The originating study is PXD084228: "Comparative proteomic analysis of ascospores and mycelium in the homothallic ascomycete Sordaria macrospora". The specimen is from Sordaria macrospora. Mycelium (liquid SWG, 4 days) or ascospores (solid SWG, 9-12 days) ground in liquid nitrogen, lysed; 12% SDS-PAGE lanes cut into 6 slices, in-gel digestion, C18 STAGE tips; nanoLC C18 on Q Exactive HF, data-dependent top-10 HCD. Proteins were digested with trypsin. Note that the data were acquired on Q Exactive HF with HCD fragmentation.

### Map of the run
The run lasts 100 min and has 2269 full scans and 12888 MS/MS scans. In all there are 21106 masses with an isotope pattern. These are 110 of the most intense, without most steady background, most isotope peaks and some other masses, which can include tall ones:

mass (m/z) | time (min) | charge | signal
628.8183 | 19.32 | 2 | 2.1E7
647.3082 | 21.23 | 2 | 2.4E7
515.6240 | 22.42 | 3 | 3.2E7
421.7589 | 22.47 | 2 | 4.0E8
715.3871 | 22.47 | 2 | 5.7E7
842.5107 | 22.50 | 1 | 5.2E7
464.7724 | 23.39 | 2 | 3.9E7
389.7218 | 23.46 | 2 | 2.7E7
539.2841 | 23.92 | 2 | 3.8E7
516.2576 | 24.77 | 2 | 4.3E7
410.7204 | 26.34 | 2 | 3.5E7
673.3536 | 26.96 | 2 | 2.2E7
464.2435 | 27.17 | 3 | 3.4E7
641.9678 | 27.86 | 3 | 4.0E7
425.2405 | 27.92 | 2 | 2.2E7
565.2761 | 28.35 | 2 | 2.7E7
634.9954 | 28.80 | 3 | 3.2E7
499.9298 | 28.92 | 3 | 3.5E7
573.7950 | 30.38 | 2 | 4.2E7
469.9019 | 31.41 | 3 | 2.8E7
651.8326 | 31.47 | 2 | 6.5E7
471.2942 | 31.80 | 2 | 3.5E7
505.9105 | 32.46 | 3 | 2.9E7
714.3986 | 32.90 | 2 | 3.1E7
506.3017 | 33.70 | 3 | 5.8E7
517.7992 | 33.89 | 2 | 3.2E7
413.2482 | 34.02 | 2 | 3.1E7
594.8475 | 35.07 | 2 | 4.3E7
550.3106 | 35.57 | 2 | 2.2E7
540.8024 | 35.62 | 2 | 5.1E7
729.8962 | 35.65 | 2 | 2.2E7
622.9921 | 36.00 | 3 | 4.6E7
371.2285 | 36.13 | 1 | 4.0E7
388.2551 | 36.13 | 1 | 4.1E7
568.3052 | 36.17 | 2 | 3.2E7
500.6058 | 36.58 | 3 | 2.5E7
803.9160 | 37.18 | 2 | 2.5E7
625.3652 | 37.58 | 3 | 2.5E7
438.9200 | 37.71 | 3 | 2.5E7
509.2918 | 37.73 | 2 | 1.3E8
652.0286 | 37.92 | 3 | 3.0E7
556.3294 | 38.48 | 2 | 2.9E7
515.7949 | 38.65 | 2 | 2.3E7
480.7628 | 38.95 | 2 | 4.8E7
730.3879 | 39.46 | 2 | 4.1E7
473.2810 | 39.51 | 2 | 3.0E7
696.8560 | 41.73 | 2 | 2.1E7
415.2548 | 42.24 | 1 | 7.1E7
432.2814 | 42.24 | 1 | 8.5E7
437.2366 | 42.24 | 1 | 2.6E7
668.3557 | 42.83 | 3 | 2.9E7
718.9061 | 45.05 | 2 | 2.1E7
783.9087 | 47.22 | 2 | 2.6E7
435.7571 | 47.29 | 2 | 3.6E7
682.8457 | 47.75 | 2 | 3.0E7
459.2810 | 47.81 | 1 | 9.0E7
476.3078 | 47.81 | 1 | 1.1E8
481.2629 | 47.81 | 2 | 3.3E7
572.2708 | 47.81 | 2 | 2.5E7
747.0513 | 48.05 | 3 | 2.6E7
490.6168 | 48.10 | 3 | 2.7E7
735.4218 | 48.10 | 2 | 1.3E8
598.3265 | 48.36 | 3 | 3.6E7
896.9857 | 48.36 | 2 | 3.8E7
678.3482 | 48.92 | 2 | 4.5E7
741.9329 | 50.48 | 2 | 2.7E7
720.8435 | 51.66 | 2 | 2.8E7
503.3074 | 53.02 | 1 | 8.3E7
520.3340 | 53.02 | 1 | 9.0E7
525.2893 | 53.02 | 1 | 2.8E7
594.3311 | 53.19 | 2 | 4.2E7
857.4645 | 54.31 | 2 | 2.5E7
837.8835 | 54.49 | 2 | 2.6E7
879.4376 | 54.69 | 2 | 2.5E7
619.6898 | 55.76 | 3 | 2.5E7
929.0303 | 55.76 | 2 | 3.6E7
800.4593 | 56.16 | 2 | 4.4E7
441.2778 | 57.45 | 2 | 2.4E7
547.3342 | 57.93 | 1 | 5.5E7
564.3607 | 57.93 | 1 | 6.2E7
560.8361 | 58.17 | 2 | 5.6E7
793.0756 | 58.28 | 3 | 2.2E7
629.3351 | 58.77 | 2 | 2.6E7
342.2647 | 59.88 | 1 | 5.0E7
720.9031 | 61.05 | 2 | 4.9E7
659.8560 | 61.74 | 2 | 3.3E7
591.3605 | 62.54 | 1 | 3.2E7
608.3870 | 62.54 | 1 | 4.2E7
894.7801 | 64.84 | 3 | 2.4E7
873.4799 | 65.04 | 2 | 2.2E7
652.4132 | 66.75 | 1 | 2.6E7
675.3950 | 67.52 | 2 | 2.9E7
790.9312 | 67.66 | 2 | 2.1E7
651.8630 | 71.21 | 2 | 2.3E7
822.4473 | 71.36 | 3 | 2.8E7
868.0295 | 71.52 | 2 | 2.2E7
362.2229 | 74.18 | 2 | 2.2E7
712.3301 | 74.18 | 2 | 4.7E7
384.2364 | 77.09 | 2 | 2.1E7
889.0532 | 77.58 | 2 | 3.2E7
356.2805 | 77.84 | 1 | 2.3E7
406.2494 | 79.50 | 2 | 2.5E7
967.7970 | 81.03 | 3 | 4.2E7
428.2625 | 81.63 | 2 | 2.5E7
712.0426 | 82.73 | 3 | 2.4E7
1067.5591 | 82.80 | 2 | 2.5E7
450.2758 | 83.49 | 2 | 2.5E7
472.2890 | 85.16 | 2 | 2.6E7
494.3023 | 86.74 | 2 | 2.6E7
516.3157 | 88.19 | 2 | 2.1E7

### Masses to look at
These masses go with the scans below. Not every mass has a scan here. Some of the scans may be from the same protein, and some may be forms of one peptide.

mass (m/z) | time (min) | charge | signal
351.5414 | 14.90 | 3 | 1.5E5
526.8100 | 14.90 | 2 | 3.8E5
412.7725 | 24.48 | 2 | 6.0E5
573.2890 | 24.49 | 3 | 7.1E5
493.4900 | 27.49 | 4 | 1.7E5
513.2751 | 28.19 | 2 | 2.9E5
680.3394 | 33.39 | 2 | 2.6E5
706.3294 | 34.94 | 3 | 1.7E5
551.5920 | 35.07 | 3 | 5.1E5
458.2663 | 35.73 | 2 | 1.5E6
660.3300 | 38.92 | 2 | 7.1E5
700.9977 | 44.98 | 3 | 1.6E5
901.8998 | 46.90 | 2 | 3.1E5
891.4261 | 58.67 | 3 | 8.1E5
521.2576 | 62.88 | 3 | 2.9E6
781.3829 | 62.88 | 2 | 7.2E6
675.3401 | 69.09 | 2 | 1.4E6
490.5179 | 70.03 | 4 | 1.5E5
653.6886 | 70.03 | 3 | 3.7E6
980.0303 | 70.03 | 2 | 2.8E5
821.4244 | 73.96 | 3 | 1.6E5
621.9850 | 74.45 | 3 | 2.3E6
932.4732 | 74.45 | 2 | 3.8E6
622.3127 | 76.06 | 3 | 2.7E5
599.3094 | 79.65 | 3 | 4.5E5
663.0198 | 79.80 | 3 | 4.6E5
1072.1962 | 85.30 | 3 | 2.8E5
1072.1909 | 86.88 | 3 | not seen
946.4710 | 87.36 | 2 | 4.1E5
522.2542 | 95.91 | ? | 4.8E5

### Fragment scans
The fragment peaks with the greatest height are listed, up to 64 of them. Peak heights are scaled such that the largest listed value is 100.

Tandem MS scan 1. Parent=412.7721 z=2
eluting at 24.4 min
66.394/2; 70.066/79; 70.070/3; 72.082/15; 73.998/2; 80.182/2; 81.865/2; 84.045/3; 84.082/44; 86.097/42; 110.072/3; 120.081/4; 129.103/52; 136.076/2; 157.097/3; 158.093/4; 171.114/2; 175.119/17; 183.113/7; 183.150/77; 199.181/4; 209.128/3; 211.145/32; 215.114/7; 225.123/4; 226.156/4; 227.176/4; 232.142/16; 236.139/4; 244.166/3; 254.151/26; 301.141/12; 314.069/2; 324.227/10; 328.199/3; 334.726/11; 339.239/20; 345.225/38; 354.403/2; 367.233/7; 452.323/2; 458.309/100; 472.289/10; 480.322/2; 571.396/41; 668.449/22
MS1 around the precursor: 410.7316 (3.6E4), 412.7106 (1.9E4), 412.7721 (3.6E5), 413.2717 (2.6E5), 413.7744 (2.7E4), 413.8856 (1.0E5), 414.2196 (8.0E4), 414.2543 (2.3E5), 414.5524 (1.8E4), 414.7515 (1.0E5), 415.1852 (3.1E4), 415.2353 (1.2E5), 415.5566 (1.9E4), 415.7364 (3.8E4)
Fragment annotation: 175.119 y1; 232.142 y2; 345.225 y3; 458.309 y4; 571.396 y5; 668.449 y6; 334.726 y6 2+; 157.097 b1; 254.151 b2; 367.233 b3; 480.322 b4; 158.093 y1-NH3; 215.114 y2-NH3; 328.199 y3-NH3; 236.139 b2-H2O; 129.103 a1; 226.156 a2; 339.239 a3; 452.323 a4; 171.114 internal-IG; 183.150 internal-PI-CO; 199.181 internal-II-CO; 211.145 internal-PI; 227.176 internal-II; 324.227 internal-PII; 70.066 immonium P; 84.082 immonium K-NH3; 86.097 immonium L/I
Leading candidate: (+27.99)-KPIIIGR (leaning, 65%); K(+27.99)PIIIGR (doubtful, 20%)
The doubt is over which residue is modified.
Source protein: Isocitrate dehydrogenase [NADP] (SMACR_06282, A0A8S8ZWI8)

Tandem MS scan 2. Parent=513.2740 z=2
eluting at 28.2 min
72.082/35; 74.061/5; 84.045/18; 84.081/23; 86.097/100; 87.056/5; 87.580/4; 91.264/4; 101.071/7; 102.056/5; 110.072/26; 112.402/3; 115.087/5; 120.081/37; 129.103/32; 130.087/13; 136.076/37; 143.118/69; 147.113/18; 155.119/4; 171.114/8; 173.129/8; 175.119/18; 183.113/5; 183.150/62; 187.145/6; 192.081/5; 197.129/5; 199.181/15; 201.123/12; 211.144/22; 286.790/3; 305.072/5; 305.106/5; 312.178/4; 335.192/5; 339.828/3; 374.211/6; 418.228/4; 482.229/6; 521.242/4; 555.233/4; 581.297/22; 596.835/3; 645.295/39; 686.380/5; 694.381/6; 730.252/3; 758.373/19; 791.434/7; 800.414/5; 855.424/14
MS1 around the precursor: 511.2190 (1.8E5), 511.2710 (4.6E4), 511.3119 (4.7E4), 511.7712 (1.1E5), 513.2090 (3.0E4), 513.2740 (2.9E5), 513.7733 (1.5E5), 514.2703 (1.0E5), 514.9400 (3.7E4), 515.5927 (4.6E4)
Fragment annotation: 147.113 y1; 335.192 y3; 482.229 y4; 645.295 y5; 758.373 y6; 855.424 y7; 171.114 b2; 129.103 y1-H2O; 130.087 y1-NH3; 418.228 y4-CH4SO; 581.297 y5-CH4SO; 694.381 y6-CH4SO; 791.434 y7-CH4SO; 143.118 a2; 183.150 internal-LP-CO; 211.144 internal-LP; 374.211 internal-PLY; 521.242 internal-PLYM(+15.99); 74.061 immonium T; 84.081 immonium K-NH3; 86.097 immonium L/I; 136.076 immonium Y
Leading candidate: GLPLYM(+15.99)STK (confident, 99%)
Source protein: Isocitrate dehydrogenase [NADP] (SMACR_06282, A0A8S8ZWI8)

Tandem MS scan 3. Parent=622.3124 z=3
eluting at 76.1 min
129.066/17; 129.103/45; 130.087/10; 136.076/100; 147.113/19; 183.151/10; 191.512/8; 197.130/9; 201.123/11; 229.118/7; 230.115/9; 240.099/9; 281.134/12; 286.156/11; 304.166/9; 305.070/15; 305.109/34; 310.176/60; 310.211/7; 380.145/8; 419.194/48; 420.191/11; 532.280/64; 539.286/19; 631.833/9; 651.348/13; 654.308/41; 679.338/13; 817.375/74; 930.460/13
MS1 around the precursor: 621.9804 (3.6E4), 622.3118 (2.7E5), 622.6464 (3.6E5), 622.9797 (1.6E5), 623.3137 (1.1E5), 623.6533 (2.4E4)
Fragment annotation: 147.113 y1; 310.176 y2; 539.286 y4; 654.308 y5; 817.375 y6; 930.460 y7; 304.166 b2; 419.194 b3; 532.280 b4; 679.338 b5; 129.103 y1-H2O; 130.087 y1-NH3; 286.156 b2-H2O; 651.348 a5; 201.123 internal-DI-CO; 229.118 internal-DI; 230.115 internal-TQ; 380.145 internal-YDT; 136.076 immonium Y
Leading candidate: (+27.99)-FKDIFQQIYDTQYK (fairly confident, 90%)
Source protein: Isocitrate dehydrogenase [NADP] (SMACR_06282, A0A8S8ZWI8)

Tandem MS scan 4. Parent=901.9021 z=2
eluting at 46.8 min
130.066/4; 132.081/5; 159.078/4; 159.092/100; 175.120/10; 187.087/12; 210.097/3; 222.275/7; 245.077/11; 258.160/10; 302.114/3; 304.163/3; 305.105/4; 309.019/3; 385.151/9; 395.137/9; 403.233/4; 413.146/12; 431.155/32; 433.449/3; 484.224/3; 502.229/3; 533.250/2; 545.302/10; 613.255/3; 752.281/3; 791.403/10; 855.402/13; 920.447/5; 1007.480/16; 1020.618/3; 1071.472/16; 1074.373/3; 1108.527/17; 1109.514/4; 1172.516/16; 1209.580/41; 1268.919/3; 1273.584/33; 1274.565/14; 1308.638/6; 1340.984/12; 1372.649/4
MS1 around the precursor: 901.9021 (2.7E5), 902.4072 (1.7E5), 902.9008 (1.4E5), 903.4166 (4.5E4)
Fragment annotation: 175.120 y1; 304.163 y2; 403.233 y3; 545.302 y5; 855.402 y7; 1071.472 y9; 1172.516 y10; 1273.584 y11; 1372.649 y12; 245.077 b2; 431.155 b3; 791.403 y7-CH4SO; 920.447 y8-CH4SO; 1007.480 y9-CH4SO; 1108.527 y10-CH4SO; 1209.580 y11-CH4SO; 1308.638 y12-CH4SO; 413.146 b3-H2O; 613.255 b5-H2O; 302.114 internal-DW; 502.229 internal-DWVT; 159.092 immonium W
Leading candidate: EDWVTTSEYM(+15.99)AAVER (confident, 99%)
Source protein: Isocitrate dehydrogenase [NADP] (SMACR_06282, A0A8S8ZWI8)

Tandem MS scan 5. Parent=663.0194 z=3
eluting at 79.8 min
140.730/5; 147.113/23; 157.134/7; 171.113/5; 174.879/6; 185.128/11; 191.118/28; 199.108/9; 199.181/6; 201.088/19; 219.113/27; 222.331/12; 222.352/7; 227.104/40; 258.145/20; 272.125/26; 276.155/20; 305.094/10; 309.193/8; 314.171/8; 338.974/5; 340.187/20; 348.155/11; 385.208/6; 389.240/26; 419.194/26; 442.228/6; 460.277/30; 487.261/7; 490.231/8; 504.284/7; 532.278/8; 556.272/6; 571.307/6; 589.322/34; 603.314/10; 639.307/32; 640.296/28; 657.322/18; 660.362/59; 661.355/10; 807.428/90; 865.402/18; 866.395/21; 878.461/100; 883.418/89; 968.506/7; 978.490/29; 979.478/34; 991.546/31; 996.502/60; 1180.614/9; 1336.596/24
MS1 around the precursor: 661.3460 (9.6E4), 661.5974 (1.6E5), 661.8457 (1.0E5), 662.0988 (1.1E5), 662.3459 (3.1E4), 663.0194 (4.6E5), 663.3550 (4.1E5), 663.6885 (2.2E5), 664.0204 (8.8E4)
Fragment annotation: 147.113 y1; 276.155 y2; 389.240 y3; 460.277 y4; 589.322 y5; 660.362 y6; 807.428 y7; 878.461 y8; 991.546 y9; 442.228 b4; 556.272 b5; 657.322 b6; 883.418 b8; 996.502 b9; 1180.614 b11; 258.145 y2-H2O; 571.307 y5-H2O; 309.193 b3-H2O; 639.307 b6-H2O; 640.296 b6-NH3; 865.402 b8-H2O; 866.395 b8-NH3; 978.490 b9-H2O; 979.478 b9-NH3; 968.506 a9; 157.134 internal-IA-CO; 171.113 internal-TP-CO; 185.128 internal-IA; 191.118 internal-AF-CO; 199.108 internal-TP; 201.088 internal-AE; 219.113 internal-AF; 227.104 internal-PE; 272.125 internal-AEA; 314.171 internal-EAL; 340.187 internal-PEL; 348.155 internal-FAE; 385.208 internal-AEAL; 419.194 internal-AFAE
Leading candidate: (+27.99)-GKLDNTPELIAFAEALEK (leaning, 80%)
Source protein: Isocitrate dehydrogenase [NADP] (SMACR_06282, A0A8S8ZWI8), if the peptide is right

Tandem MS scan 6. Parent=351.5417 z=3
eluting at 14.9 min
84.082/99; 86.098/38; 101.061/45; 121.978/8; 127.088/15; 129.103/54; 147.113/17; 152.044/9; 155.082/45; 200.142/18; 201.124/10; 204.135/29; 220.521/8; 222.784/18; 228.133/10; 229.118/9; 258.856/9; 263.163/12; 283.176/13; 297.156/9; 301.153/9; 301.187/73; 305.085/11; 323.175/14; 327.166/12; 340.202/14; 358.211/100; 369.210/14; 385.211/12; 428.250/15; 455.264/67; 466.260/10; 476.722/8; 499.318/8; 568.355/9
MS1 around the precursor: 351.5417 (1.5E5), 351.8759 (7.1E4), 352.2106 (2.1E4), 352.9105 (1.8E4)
Fragment annotation: 147.113 y1; 204.135 y2; 301.187 y3; 358.211 y4; 455.264 y5; 228.133 y5 2+; 200.142 b2; 428.250 b4; 129.103 y1-H2O; 283.176 y3-H2O; 340.202 y4-H2O; 297.156 b3-H2O; 127.088 internal-PG-CO; 155.082 internal-PG; 201.124 internal-DL-CO; 229.118 internal-DL; 84.082 immonium K-NH3; 86.098 immonium L/I
Leading candidate: AKDLVAPGPGK (confident, 99%)
Source protein: Isocitrate dehydrogenase [NADP] (SMACR_06282, A0A8S8ZWI8)

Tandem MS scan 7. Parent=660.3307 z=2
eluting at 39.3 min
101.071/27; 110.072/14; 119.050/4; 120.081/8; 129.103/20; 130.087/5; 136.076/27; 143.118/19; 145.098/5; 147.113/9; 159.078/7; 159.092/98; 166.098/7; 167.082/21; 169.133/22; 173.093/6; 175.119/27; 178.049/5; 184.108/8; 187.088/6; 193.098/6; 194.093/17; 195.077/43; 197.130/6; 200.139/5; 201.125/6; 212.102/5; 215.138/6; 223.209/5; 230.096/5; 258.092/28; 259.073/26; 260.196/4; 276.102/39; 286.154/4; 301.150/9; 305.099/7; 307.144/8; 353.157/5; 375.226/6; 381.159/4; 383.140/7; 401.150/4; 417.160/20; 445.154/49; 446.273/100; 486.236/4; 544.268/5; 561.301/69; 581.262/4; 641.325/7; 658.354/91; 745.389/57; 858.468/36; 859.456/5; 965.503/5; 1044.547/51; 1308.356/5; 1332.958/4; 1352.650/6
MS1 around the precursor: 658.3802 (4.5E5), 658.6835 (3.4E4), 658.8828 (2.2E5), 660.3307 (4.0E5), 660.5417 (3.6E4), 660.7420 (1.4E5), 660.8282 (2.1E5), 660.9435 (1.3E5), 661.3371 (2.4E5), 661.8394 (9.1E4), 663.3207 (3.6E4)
Fragment annotation: 175.119 y1; 446.273 y4; 561.301 y5; 658.354 y6; 745.389 y7; 858.468 y8; 1044.547 y9; 276.102 b2; 544.268 y5-NH3; 641.325 y6-NH3; 212.102 b2-CH4SO; 258.092 b2-H2O; 259.073 b2-NH3; 445.154 b3-NH3; 101.071 a1; 159.078 internal-GT; 197.130 internal-TI-H2O; 201.125 internal-LS; 215.138 internal-TI; 159.092 immonium W
Leading candidate: QM(+15.99)WLSPN(+0.98)GTIR (confident, 98%)
Source protein: Isocitrate dehydrogenase [NADP] (SMACR_06282, A0A8S8ZWI8)

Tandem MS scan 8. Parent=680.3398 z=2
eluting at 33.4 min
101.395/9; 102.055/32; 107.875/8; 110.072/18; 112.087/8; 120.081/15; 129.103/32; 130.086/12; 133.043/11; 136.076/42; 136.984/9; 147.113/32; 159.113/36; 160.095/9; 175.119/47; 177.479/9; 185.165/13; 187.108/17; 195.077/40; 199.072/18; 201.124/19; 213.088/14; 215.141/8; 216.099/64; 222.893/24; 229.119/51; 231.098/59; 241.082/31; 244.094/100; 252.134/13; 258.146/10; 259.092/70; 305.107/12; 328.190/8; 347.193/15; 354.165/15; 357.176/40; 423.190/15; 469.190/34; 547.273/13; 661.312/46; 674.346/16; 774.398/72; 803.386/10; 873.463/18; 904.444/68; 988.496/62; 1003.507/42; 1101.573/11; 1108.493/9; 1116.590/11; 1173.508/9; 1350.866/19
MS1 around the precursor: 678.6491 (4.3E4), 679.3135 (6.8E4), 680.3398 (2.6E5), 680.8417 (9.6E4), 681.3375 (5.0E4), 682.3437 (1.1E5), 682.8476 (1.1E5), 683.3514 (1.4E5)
Fragment annotation: 147.113 y1; 347.193 y3; 547.273 y5; 661.312 y6; 774.398 y7; 873.463 y8; 988.496 y9; 1101.573 y10; 259.092 b2; 129.103 y1-H2O; 130.086 y1-NH3; 258.146 y2-H2O; 241.082 b2-H2O; 354.165 b3-H2O; 469.190 b4-H2O; 102.055 a1; 231.098 a2
Leading candidate: EEIDVLNAEAEK (confident, 99%)
Source protein: Malate/L-lactate dehydrogenase (SMACR_03300, A0A8S9A4Q1)

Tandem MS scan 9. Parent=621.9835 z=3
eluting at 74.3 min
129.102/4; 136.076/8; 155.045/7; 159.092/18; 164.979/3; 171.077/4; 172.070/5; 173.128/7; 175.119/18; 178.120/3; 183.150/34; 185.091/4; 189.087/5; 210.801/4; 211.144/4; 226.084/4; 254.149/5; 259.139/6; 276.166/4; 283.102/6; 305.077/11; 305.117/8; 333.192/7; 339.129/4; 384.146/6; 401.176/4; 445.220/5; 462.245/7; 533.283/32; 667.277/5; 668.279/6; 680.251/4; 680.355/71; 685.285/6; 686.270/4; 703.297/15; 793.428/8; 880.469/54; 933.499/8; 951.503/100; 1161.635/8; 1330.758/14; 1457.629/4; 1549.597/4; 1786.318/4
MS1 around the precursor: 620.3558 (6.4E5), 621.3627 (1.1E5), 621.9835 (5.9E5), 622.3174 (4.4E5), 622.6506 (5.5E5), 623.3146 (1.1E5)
Fragment annotation: 175.119 y1; 276.166 y2; 462.245 y3; 533.283 y4; 680.355 y5; 793.428 y6; 880.469 y7; 951.503 y8; 1161.635 y10; 172.070 b2; 401.176 b4; 703.297 b7; 259.139 y2-NH3; 445.220 y3-NH3; 933.499 y8-H2O; 155.045 b2-NH3; 283.102 b3-NH3; 384.146 b4-NH3; 685.285 b7-H2O; 686.270 b7-NH3; 171.077 internal-TS-H2O; 183.150 internal-PI-CO; 189.087 internal-TS; 211.144 internal-PI; 159.092 immonium W
Leading candidate: GNQTSTNPIASIFAWTR (confident, 99%)
Source protein: Isocitrate dehydrogenase [NADP] (SMACR_06282, A0A8S8ZWI8)

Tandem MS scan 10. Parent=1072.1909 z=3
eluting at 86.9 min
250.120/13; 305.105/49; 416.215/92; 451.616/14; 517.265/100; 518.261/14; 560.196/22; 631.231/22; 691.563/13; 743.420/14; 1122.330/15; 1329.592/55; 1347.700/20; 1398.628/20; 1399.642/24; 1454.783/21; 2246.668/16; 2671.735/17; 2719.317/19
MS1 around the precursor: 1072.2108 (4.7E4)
Fragment annotation: 416.215 y4; 517.265 y5; 743.420 y7; 1347.700 y13; 250.120 a2
Leading candidate: NYDGDVQSDIVAQGFGSLGLM(+15.99)TSVLITPDGK via the M+1 peak (doubtful, 20%); N(+0.98)YDGDVQSDIVAQGFGSLGLM(+15.99)TSVLITPDGK (doubtful, 20%); NYDGDVQSDIVAQ(+0.98)GFGSLGLM(+15.99)TSVLITPDGK (doubtful, 10%); NYDGDVQ(+0.98)SDIVAQGFGSLGLM(+15.99)TSVLITPDGK (doubtful, 10%)
The extra dalton could be deamidation or an isotope peak.
Source protein: Isocitrate dehydrogenase [NADP] (SMACR_06282, A0A8S8ZWI8), if the peptide is right

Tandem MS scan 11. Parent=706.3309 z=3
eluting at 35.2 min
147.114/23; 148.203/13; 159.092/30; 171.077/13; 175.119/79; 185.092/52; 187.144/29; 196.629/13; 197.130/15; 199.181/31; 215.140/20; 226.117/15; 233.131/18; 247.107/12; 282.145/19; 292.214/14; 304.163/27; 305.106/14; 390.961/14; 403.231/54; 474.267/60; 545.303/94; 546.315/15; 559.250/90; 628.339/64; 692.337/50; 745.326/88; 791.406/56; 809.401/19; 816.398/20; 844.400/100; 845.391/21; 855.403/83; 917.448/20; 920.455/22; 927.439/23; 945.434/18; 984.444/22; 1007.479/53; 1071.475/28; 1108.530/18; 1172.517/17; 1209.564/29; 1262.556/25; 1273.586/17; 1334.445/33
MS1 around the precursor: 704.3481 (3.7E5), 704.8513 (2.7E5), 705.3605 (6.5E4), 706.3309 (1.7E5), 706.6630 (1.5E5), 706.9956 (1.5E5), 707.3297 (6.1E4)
Against scan 4, the neutral mass is about 314.18 Da heavier. Shared peaks include that scan's y1, y2, y3, y5, y7, y9, y10 and y11. Shifted by that mass: scan 4's b2 to 559.250 (b5 here), b3 to 745.326 (b6 here).
Fragment annotation: 175.119 y1; 304.163 y2; 403.231 y3; 474.267 y4; 545.303 y5; 692.337 y6; 855.403 y7; 984.444 y8; 1071.475 y9; 1172.517 y10; 1273.586 y11; 559.250 b5; 745.326 b6; 844.400 b7; 945.434 b8; 1262.556 b11; 628.339 y6-CH4SO; 791.406 y7-CH4SO; 1007.479 y9-CH4SO; 1108.530 y10-CH4SO; 927.439 b8-H2O; 816.398 a7; 917.448 a8; 159.092 immonium W
Leading candidate: TGREDWVTTSEYM(+15.99)AAVER (confident, 99%)
Source protein: Isocitrate dehydrogenase [NADP] (SMACR_06282, A0A8S8ZWI8)

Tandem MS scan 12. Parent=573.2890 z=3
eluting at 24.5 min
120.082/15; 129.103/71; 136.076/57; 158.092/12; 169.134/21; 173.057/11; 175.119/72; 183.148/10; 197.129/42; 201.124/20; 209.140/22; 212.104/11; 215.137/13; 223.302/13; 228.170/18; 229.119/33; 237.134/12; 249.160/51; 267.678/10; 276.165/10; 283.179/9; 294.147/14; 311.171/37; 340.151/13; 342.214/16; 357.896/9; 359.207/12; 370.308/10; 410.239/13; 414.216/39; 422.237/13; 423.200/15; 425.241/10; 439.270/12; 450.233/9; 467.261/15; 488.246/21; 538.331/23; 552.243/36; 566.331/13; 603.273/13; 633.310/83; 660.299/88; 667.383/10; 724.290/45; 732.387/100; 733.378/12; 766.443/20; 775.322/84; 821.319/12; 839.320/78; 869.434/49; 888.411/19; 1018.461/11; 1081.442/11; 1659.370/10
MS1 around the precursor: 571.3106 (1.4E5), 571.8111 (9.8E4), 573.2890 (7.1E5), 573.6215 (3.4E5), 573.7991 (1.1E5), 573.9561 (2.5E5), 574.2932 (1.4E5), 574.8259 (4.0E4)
Fragment annotation: 175.119 y1; 276.165 y2; 423.200 y3; 212.104 y3 2+; 552.243 y4; 724.290 y6; 839.320 y7; 1081.442 y9; 228.170 b2; 342.214 b3; 439.270 b4; 538.331 b5; 766.443 b7; 158.092 y1-NH3; 488.246 y4-CH4SO; 603.273 y5-CH4SO; 775.322 y7-CH4SO; 422.237 b4-NH3; 311.171 internal-NPV; 410.239 internal-NPVV; 425.241 internal-PVVE
Leading candidate: VKNPVVELDGDEM(+15.99)TR (confident, 99%)
Source protein: Isocitrate dehydrogenase [NADP] (SMACR_06282, A0A8S8ZWI8)

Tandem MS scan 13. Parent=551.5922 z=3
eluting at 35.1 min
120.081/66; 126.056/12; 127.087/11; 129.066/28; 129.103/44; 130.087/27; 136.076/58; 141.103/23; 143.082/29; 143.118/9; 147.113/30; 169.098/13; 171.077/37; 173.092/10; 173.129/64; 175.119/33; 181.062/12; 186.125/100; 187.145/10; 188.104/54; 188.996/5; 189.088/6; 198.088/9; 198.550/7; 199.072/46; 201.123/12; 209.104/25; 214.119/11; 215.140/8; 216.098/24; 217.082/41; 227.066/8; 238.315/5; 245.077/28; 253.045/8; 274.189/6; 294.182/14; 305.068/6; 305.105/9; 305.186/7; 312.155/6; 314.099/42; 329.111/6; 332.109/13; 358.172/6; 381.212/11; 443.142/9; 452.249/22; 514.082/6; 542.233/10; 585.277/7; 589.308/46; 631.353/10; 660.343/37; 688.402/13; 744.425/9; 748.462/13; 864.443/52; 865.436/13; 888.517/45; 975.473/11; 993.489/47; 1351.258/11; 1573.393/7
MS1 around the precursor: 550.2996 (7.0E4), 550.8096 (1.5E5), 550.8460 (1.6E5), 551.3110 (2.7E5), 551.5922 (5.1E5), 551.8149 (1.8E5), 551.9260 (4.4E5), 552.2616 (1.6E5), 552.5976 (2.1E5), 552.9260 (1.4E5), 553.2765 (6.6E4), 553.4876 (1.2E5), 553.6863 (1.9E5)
Fragment annotation: 147.113 y1; 294.182 y2; 381.212 y3; 452.249 y4; 589.308 y5; 660.343 y6; 864.443 y8; 993.489 y9; 216.098 b2; 129.103 y1-H2O; 130.087 y1-NH3; 975.473 y9-H2O; 198.088 b2-H2O; 199.072 b2-NH3; 314.099 b3-NH3; 443.142 b4-NH3; 188.104 a2; 332.109 internal-DES; 120.081 immonium F
Leading candidate: NTDESIEGFAHASFK (confident, 99%)
Source protein: Isocitrate dehydrogenase [NADP] (SMACR_06282, A0A8S8ZWI8)

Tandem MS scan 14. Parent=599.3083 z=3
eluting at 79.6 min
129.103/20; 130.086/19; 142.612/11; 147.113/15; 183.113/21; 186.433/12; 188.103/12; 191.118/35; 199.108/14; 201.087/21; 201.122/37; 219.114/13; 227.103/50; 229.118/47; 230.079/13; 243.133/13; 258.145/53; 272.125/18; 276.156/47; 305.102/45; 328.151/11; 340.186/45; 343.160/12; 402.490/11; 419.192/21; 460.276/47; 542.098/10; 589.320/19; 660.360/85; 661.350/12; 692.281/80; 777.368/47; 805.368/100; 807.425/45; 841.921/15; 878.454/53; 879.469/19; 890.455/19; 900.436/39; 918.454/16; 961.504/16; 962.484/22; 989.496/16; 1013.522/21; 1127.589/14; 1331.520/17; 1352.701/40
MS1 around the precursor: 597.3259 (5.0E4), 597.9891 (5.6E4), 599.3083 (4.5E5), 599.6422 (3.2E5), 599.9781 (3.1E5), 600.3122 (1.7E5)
Fragment annotation: 147.113 y1; 276.156 y2; 460.276 y4; 589.320 y5; 660.360 y6; 807.425 y7; 878.454 y8; 1352.701 y12; 841.921 y15 2+; 229.118 b2; 343.160 b3; 692.281 b6; 805.368 b7; 918.454 b8; 989.496 b9; 129.103 y1-H2O; 130.086 y1-NH3; 258.145 y2-H2O; 900.436 b8-H2O; 201.122 a2; 890.455 a8; 191.118 internal-AF-CO; 199.108 internal-TP; 201.087 internal-AE; 219.114 internal-AF; 230.079 internal-DN; 243.133 internal-LE; 272.125 internal-AEA; 419.192 internal-AFAE
Leading candidate: LDNTPELIAFAEALEK plus a sodium ion in place of a proton (+21.982 Da), site not determined (fairly confident, 90%)
Source protein: Isocitrate dehydrogenase [NADP] (SMACR_06282, A0A8S8ZWI8)

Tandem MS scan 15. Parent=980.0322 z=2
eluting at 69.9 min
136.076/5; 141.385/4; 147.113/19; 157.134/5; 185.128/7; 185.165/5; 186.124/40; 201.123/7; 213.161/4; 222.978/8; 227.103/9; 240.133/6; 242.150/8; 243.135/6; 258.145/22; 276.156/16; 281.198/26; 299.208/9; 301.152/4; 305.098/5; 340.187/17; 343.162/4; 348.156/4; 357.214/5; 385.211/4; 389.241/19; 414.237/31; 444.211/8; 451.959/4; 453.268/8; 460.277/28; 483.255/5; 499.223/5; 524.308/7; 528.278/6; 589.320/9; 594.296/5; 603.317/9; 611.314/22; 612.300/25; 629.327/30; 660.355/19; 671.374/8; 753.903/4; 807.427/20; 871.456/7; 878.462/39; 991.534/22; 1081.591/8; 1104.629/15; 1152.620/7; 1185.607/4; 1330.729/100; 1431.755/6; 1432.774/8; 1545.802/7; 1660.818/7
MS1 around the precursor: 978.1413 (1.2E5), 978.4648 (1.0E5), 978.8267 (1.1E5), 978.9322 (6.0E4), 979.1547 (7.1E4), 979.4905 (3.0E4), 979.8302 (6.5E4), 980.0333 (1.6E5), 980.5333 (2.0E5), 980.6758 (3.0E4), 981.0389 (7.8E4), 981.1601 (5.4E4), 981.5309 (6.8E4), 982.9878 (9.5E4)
Compared with scan 14, the neutral mass is about 163.15 Da heavier. The peaks in common include scan 14's y1, y2, y4, y5, y6, y7 and y8. Moved by the same mass: that scan's b8 to 1081.591 (b10 here), b9 to 1152.620 (b11 here).
Fragment annotation: 147.113 y1; 276.156 y2; 389.241 y3; 460.277 y4; 589.320 y5; 660.355 y6; 807.427 y7; 878.462 y8; 1104.629 y10; 1330.729 y12; 186.124 b2; 299.208 b3; 414.237 b4; 528.278 b5; 629.327 b6; 1081.591 b10; 1152.620 b11; 258.145 y2-H2O; 281.198 b3-H2O; 611.314 b6-H2O; 612.300 b6-NH3; 157.134 internal-IA-CO; 185.128 internal-IA; 227.103 internal-PE; 243.135 internal-EL; 340.187 internal-PEL; 343.162 internal-LDN; 348.156 internal-FAE; 357.214 internal-KLD; 385.211 internal-AEAL; 444.211 internal-LDNT; 453.268 internal-PELI; 524.308 internal-PELIA; 671.374 internal-PELIAF
Leading candidate: GKLDNTPELIAFAEALEK (confident, 99%)
Source protein: Isocitrate dehydrogenase [NADP] (SMACR_06282, A0A8S8ZWI8)

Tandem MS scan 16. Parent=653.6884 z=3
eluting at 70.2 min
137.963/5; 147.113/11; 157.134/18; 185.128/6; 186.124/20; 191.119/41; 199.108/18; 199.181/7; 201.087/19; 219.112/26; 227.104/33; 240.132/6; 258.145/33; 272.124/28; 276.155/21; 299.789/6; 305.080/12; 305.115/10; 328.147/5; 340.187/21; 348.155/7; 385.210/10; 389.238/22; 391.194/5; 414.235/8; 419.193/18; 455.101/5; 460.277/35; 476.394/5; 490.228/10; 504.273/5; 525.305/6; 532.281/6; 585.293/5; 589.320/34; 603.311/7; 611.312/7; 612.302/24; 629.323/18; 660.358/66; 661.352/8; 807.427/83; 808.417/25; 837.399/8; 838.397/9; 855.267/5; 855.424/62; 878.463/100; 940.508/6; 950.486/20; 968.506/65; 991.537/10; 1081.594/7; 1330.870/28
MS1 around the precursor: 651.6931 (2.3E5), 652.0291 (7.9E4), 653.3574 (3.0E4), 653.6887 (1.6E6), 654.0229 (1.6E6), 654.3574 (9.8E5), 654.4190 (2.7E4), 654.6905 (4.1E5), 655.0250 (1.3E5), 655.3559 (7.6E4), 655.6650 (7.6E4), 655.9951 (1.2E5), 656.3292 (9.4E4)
Same neutral mass as scan 15, at another charge and at about the same time. Shared peaks include that scan's y1, y2, y3, y4, y5, y6, y7 and y8.
Fragment annotation: 147.113 y1; 276.155 y2; 389.238 y3; 460.277 y4; 589.320 y5; 660.358 y6; 807.427 y7; 878.463 y8; 991.537 y9; 186.124 b2; 414.235 b4; 629.323 b6; 855.424 b8; 968.506 b9; 1081.594 b10; 258.145 y2-H2O; 199.108 b4-NH3 2+; 611.312 b6-H2O; 612.302 b6-NH3; 837.399 b8-H2O; 838.397 b8-NH3; 950.486 b9-H2O; 940.508 a9; 157.134 internal-IA-CO; 185.128 internal-IA; 191.119 internal-AF-CO; 201.087 internal-AE; 219.112 internal-AF; 227.104 internal-PE; 272.124 internal-AEA; 340.187 internal-PEL; 348.155 internal-FAE; 385.210 internal-AEAL; 419.193 internal-AFAE
Leading candidate: GKLDNTPELIAFAEALEK (confident, 99%)
Source protein: Isocitrate dehydrogenase [NADP] (SMACR_06282, A0A8S8ZWI8)

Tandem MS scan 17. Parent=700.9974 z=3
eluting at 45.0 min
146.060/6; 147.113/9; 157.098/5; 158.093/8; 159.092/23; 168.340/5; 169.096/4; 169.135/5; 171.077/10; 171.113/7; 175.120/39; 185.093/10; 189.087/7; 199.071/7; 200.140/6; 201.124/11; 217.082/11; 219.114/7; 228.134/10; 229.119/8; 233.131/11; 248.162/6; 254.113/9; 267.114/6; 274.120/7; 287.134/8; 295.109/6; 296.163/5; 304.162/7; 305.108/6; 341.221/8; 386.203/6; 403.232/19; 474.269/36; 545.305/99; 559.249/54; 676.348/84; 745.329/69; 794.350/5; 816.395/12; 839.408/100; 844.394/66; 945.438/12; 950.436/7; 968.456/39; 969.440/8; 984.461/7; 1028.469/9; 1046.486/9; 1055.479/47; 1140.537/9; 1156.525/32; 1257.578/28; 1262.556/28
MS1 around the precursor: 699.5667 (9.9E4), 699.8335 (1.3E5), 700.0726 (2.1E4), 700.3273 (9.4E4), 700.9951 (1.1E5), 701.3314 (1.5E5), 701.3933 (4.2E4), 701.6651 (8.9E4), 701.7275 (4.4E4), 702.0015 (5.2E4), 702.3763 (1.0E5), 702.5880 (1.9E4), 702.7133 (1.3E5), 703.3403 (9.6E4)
Against scan 11, the neutral mass is about 16.00 Da lighter. The peaks in common include that scan's b7, b8, b11, y1, y2, y3, y4 and y5. Moved by the same mass: that scan's y6 to 676.348, y7 to 839.408, y8 to 968.456, y9 to 1055.479, y10 to 1156.525.
Fragment annotation: 175.120 y1; 304.162 y2; 403.232 y3; 474.269 y4; 545.305 y5; 676.348 y6; 839.408 y7; 968.456 y8; 1055.479 y9; 1156.525 y10; 1257.578 y11; 158.093 b3 2+; 559.249 b5; 745.329 b6; 844.394 b7; 945.438 b8; 1046.486 b9; 1262.556 b11; 287.134 y2-NH3; 386.203 y3-NH3; 950.436 y8-H2O; 1028.469 b9-H2O; 816.395 a7; 171.077 internal-TS-H2O; 171.113 internal-AV; 189.087 internal-TS; 199.071 internal-SE-H2O; 201.124 internal-VT; 217.082 internal-SE; 229.119 internal-VE; 274.120 internal-MAA; 295.109 internal-YM; 159.092 immonium W
Leading candidate: TGREDWVTTSEYMAAVER (confident, 99%)
Source protein: Isocitrate dehydrogenase [NADP] (SMACR_06282, A0A8S8ZWI8)

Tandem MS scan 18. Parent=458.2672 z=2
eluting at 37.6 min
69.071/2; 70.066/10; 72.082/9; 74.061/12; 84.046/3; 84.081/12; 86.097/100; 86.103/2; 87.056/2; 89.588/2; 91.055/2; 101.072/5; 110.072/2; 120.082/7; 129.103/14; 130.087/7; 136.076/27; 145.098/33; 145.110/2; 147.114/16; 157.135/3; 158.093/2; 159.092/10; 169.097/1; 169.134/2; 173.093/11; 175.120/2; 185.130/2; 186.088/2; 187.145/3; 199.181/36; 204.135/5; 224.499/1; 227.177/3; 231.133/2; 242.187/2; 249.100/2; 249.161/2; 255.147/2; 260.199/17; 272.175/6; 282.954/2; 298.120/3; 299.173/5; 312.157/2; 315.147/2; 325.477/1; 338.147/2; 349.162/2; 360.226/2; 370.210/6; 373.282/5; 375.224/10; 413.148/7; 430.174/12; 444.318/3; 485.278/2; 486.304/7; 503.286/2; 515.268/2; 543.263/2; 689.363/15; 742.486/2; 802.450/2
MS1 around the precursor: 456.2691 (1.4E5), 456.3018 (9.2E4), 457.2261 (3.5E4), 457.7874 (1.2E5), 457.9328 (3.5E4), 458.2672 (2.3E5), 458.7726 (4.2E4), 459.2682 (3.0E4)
Fragment annotation: 147.114 y1; 260.199 y2; 375.224 y3; 503.286 y4; 689.363 y5; 802.450 y6; 227.177 b2; 129.103 y1-H2O; 130.087 y1-NH3; 242.187 y2-H2O; 485.278 y4-H2O; 199.181 a2; 315.147 internal-WQ; 430.174 internal-WQD; 543.263 internal-IWQD; 84.046 immonium Q-NH3; 84.081 immonium K-NH3; 86.097 immonium L/I; 101.072 immonium Q; 159.092 immonium W
Leading candidate: IIWQDIK (fairly confident, 90%)
Source protein: Isocitrate dehydrogenase [NADP] (SMACR_06282, A0A8S8ZWI8)

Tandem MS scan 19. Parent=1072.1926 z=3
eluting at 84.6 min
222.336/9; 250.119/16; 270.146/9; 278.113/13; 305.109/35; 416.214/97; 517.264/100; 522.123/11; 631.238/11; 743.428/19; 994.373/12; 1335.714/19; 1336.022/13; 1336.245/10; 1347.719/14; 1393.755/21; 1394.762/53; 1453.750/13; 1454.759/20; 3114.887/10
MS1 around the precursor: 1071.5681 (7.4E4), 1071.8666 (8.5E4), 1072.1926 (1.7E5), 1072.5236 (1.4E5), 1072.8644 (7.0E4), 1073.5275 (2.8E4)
Fragment annotation: 416.214 y4; 517.264 y5; 743.428 y7; 1347.719 y13; 278.113 b2; 994.373 b9; 250.119 a2
Leading candidate: NYDGDVQSDIVAQGFGSLGLM(+15.99)TSVLITPDGK via the M+1 peak (tentative, 50%); NYDGDVQSDIVAQ(+0.98)GFGSLGLM(+15.99)TSVLITPDGK (doubtful, 10%)
The extra dalton could be deamidation or an isotope peak.
Source protein: Isocitrate dehydrogenase [NADP] (SMACR_06282, A0A8S8ZWI8), if the peptide is right

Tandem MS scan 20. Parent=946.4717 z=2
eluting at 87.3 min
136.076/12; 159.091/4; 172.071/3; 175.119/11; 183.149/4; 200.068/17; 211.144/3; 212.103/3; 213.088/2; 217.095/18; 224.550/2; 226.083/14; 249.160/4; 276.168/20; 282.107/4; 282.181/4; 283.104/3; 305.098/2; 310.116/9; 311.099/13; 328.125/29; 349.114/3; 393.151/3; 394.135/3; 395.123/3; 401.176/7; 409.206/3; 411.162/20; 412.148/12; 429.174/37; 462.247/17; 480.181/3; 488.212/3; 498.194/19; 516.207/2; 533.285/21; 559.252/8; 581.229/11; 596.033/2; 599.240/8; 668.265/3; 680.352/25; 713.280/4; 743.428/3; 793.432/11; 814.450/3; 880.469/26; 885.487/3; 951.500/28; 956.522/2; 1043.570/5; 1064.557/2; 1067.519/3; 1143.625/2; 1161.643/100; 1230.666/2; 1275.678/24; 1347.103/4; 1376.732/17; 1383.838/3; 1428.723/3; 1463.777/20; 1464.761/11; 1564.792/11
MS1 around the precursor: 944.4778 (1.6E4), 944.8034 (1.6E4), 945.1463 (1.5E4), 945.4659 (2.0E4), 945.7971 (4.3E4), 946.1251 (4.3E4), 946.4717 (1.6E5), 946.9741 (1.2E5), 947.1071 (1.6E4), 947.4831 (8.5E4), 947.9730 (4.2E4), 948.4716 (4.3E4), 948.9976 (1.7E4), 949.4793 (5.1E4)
Against scan 9, this peptide measures about 28.00 Da heavier. Recurring here: that scan's y2, y3, y4, y5, y6, y7, y8 and y10. Shifted by that mass: that scan's b2 to 200.068, b4 to 429.174.
Fragment annotation: 175.119 y1; 276.168 y2; 462.247 y3; 533.285 y4; 680.352 y5; 793.432 y6; 880.469 y7; 951.500 y8; 1161.643 y10; 1275.678 y11; 1376.732 y12; 1463.777 y13; 200.068 b2; 328.125 b3; 429.174 b4; 516.207 b5; 1143.625 y10-H2O; 310.116 b3-H2O; 311.099 b3-NH3; 411.162 b4-H2O; 412.148 b4-NH3; 498.194 b5-H2O; 599.240 b6-H2O; 713.280 b7-H2O; 172.071 a2; 401.176 a4; 488.212 a5; 183.149 internal-PI-CO; 211.144 internal-PI; 212.103 internal-NP; 282.181 internal-PIA; 159.091 immonium W
Leading candidate: (+27.99)-GNQTSTNPIASIFAWTR (leaning, 80%)
Source protein: Isocitrate dehydrogenase [NADP] (SMACR_06282, A0A8S8ZWI8), if the peptide is right

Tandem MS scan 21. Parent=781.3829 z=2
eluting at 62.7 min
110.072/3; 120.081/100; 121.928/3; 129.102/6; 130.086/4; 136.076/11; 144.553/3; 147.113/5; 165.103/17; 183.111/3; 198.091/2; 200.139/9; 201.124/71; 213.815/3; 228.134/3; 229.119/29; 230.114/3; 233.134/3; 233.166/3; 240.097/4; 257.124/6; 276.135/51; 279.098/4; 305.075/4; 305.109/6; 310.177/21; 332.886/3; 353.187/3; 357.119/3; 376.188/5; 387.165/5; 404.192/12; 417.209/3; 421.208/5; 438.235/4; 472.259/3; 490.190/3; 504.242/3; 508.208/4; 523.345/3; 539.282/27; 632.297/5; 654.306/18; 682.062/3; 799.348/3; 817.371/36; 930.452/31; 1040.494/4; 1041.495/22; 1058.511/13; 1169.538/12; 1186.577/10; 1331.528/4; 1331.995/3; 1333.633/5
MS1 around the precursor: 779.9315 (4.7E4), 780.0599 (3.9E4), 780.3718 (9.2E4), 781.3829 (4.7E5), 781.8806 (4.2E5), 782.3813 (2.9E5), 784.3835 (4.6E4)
Against scan 3, this peptide measures about 303.16 Da lighter. Recurring here: scan 3's y1, y2, y4, y5, y6 and y7. Shifted by that mass: scan 3's b4 to 229.119 (b2 here).
Fragment annotation: 147.113 y1; 310.177 y2; 438.235 y3; 539.282 y4; 654.306 y5; 817.371 y6; 930.452 y7; 1058.511 y8; 1186.577 y9; 1333.633 y10; 229.119 b2; 376.188 b3; 504.242 b4; 632.297 b5; 129.102 y1-H2O; 130.086 y1-NH3; 421.208 y3-NH3; 799.348 y6-H2O; 1040.494 y8-H2O; 1041.495 y8-NH3; 1169.538 y9-NH3; 201.124 a2; 230.114 internal-TQ; 257.124 internal-QQ; 276.135 internal-FQ; 279.098 internal-YD; 404.192 internal-FQQ; 120.081 immonium F; 136.076 immonium Y
Leading candidate: DIFQQIYDTQYK (confident, 99%)
Source protein: Isocitrate dehydrogenase [NADP] (SMACR_06282, A0A8S8ZWI8)

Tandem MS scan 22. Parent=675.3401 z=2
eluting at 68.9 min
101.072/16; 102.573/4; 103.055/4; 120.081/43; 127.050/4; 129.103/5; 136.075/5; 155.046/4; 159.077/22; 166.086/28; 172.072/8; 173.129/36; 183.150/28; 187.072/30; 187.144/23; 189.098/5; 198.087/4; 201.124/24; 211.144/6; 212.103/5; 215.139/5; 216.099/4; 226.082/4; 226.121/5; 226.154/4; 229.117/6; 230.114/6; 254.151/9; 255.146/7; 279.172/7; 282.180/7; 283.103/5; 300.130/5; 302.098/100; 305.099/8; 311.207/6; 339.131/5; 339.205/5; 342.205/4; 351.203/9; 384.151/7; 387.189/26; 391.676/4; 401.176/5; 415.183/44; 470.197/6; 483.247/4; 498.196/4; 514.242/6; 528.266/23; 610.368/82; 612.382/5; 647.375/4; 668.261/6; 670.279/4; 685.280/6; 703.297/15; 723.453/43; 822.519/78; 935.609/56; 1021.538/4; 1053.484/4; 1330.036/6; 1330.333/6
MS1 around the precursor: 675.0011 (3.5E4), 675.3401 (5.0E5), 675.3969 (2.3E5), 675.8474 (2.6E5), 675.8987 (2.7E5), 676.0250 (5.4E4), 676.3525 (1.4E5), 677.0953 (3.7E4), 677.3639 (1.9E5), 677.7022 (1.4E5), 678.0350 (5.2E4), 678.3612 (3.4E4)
Against scan 9, the neutral mass is about 514.26 Da lighter. Shared peaks include scan 9's b2, b4 and b7. Shifted by that mass: that scan's y5 to 166.086 (y1 here), y6 to 279.172 (y2 here), y10 to 647.375 (y6 here).
Fragment annotation: 166.086 y1; 279.172 y2; 647.375 y6; 172.072 b2; 300.130 b3; 401.176 b4; 703.297 b7; 155.046 b2-NH3; 283.103 b3-NH3; 384.151 b4-NH3; 470.197 b5-H2O; 685.280 b7-H2O; 1053.484 b11-H2O; 101.072 immonium Q; 120.081 immonium F
Leading candidate: GNQTSTNPIASIF (fairly confident, 90%)
Source protein: Isocitrate dehydrogenase [NADP] (SMACR_06282, A0A8S8ZWI8)

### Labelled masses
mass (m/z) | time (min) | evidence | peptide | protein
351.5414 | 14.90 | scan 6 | AKDLVAPGPGK | Isocitrate dehydrogenase [NADP] (A0A8S8ZWI8)
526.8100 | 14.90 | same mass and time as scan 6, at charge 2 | AKDLVAPGPGK | Isocitrate dehydrogenase [NADP] (A0A8S8ZWI8)
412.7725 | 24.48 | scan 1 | (+27.99)-KPIIIGR (site uncertain) | Isocitrate dehydrogenase [NADP] (A0A8S8ZWI8)
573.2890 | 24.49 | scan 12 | VKNPVVELDGDEM(+15.99)TR | Isocitrate dehydrogenase [NADP] (A0A8S8ZWI8)
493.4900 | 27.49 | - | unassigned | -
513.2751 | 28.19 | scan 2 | GLPLYM(+15.99)STK | Isocitrate dehydrogenase [NADP] (A0A8S8ZWI8)
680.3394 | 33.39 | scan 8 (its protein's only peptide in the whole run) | EEIDVLNAEAEK | Malate/L-lactate dehydrogenase (A0A8S9A4Q1) (rests on one peptide)
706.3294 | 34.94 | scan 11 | TGREDWVTTSEYM(+15.99)AAVER | Isocitrate dehydrogenase [NADP] (A0A8S8ZWI8)
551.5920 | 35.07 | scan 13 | NTDESIEGFAHASFK | Isocitrate dehydrogenase [NADP] (A0A8S8ZWI8)
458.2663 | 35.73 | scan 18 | IIWQDIK | Isocitrate dehydrogenase [NADP] (A0A8S8ZWI8)
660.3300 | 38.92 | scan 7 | QM(+15.99)WLSPN(+0.98)GTIR | Isocitrate dehydrogenase [NADP] (A0A8S8ZWI8)
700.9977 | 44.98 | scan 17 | TGREDWVTTSEYMAAVER | Isocitrate dehydrogenase [NADP] (A0A8S8ZWI8)
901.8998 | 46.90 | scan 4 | EDWVTTSEYM(+15.99)AAVER | Isocitrate dehydrogenase [NADP] (A0A8S8ZWI8)
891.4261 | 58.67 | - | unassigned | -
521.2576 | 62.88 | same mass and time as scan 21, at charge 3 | DIFQQIYDTQYK | Isocitrate dehydrogenase [NADP] (A0A8S8ZWI8)
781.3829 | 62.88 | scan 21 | DIFQQIYDTQYK | Isocitrate dehydrogenase [NADP] (A0A8S8ZWI8)
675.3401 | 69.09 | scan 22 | GNQTSTNPIASIF | Isocitrate dehydrogenase [NADP] (A0A8S8ZWI8)
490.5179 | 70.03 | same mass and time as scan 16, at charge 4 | GKLDNTPELIAFAEALEK | Isocitrate dehydrogenase [NADP] (A0A8S8ZWI8)
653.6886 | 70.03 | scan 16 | GKLDNTPELIAFAEALEK | Isocitrate dehydrogenase [NADP] (A0A8S8ZWI8)
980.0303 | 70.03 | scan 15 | GKLDNTPELIAFAEALEK | Isocitrate dehydrogenase [NADP] (A0A8S8ZWI8)
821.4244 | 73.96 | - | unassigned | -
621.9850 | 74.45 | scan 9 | GNQTSTNPIASIFAWTR | Isocitrate dehydrogenase [NADP] (A0A8S8ZWI8)
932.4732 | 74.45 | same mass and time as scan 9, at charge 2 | GNQTSTNPIASIFAWTR | Isocitrate dehydrogenase [NADP] (A0A8S8ZWI8)
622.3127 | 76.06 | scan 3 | (+27.99)-FKDIFQQIYDTQYK | Isocitrate dehydrogenase [NADP] (A0A8S8ZWI8)
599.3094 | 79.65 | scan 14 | LDNTPELIAFAEALEK and a sodium ion in place of a proton (+21.982 Da), position not fixed by the fragments | Isocitrate dehydrogenase [NADP] (A0A8S8ZWI8)
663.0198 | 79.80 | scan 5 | (+27.99)-GKLDNTPELIAFAEALEK (uncertain) | Isocitrate dehydrogenase [NADP] (A0A8S8ZWI8), if the peptide is right
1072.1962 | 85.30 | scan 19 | NYDGDVQSDIVAQGFGSLGLM(+15.99)TSVLITPDGK via the M+1 peak (uncertain) | Isocitrate dehydrogenase [NADP] (A0A8S8ZWI8), if the peptide is right
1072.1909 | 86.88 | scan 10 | NYDGDVQSDIVAQGFGSLGLM(+15.99)TSVLITPDGK via the M+1 peak (only a guess) | Isocitrate dehydrogenase [NADP] (A0A8S8ZWI8), if the peptide is right
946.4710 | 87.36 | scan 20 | (+27.99)-GNQTSTNPIASIFAWTR (uncertain) | Isocitrate dehydrogenase [NADP] (A0A8S8ZWI8), if the peptide is right
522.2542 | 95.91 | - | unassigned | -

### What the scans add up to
- Scans 1, 2, 3, 4, 6, 7, 9, 11, 12, 13, 14, 15, 16, 17, 18, 21 and 22: 15 peptides of Isocitrate dehydrogenase [NADP] (SMACR_06282, A0A8S8ZWI8). These scans cover residues 58-79, 142-152, 178-184, 193-203, 235-249, 255-263, 274-287, 373-389, 395-412 and 435-452 of its 462 residues. Scans 5, 10, 19 and 20 may belong here too.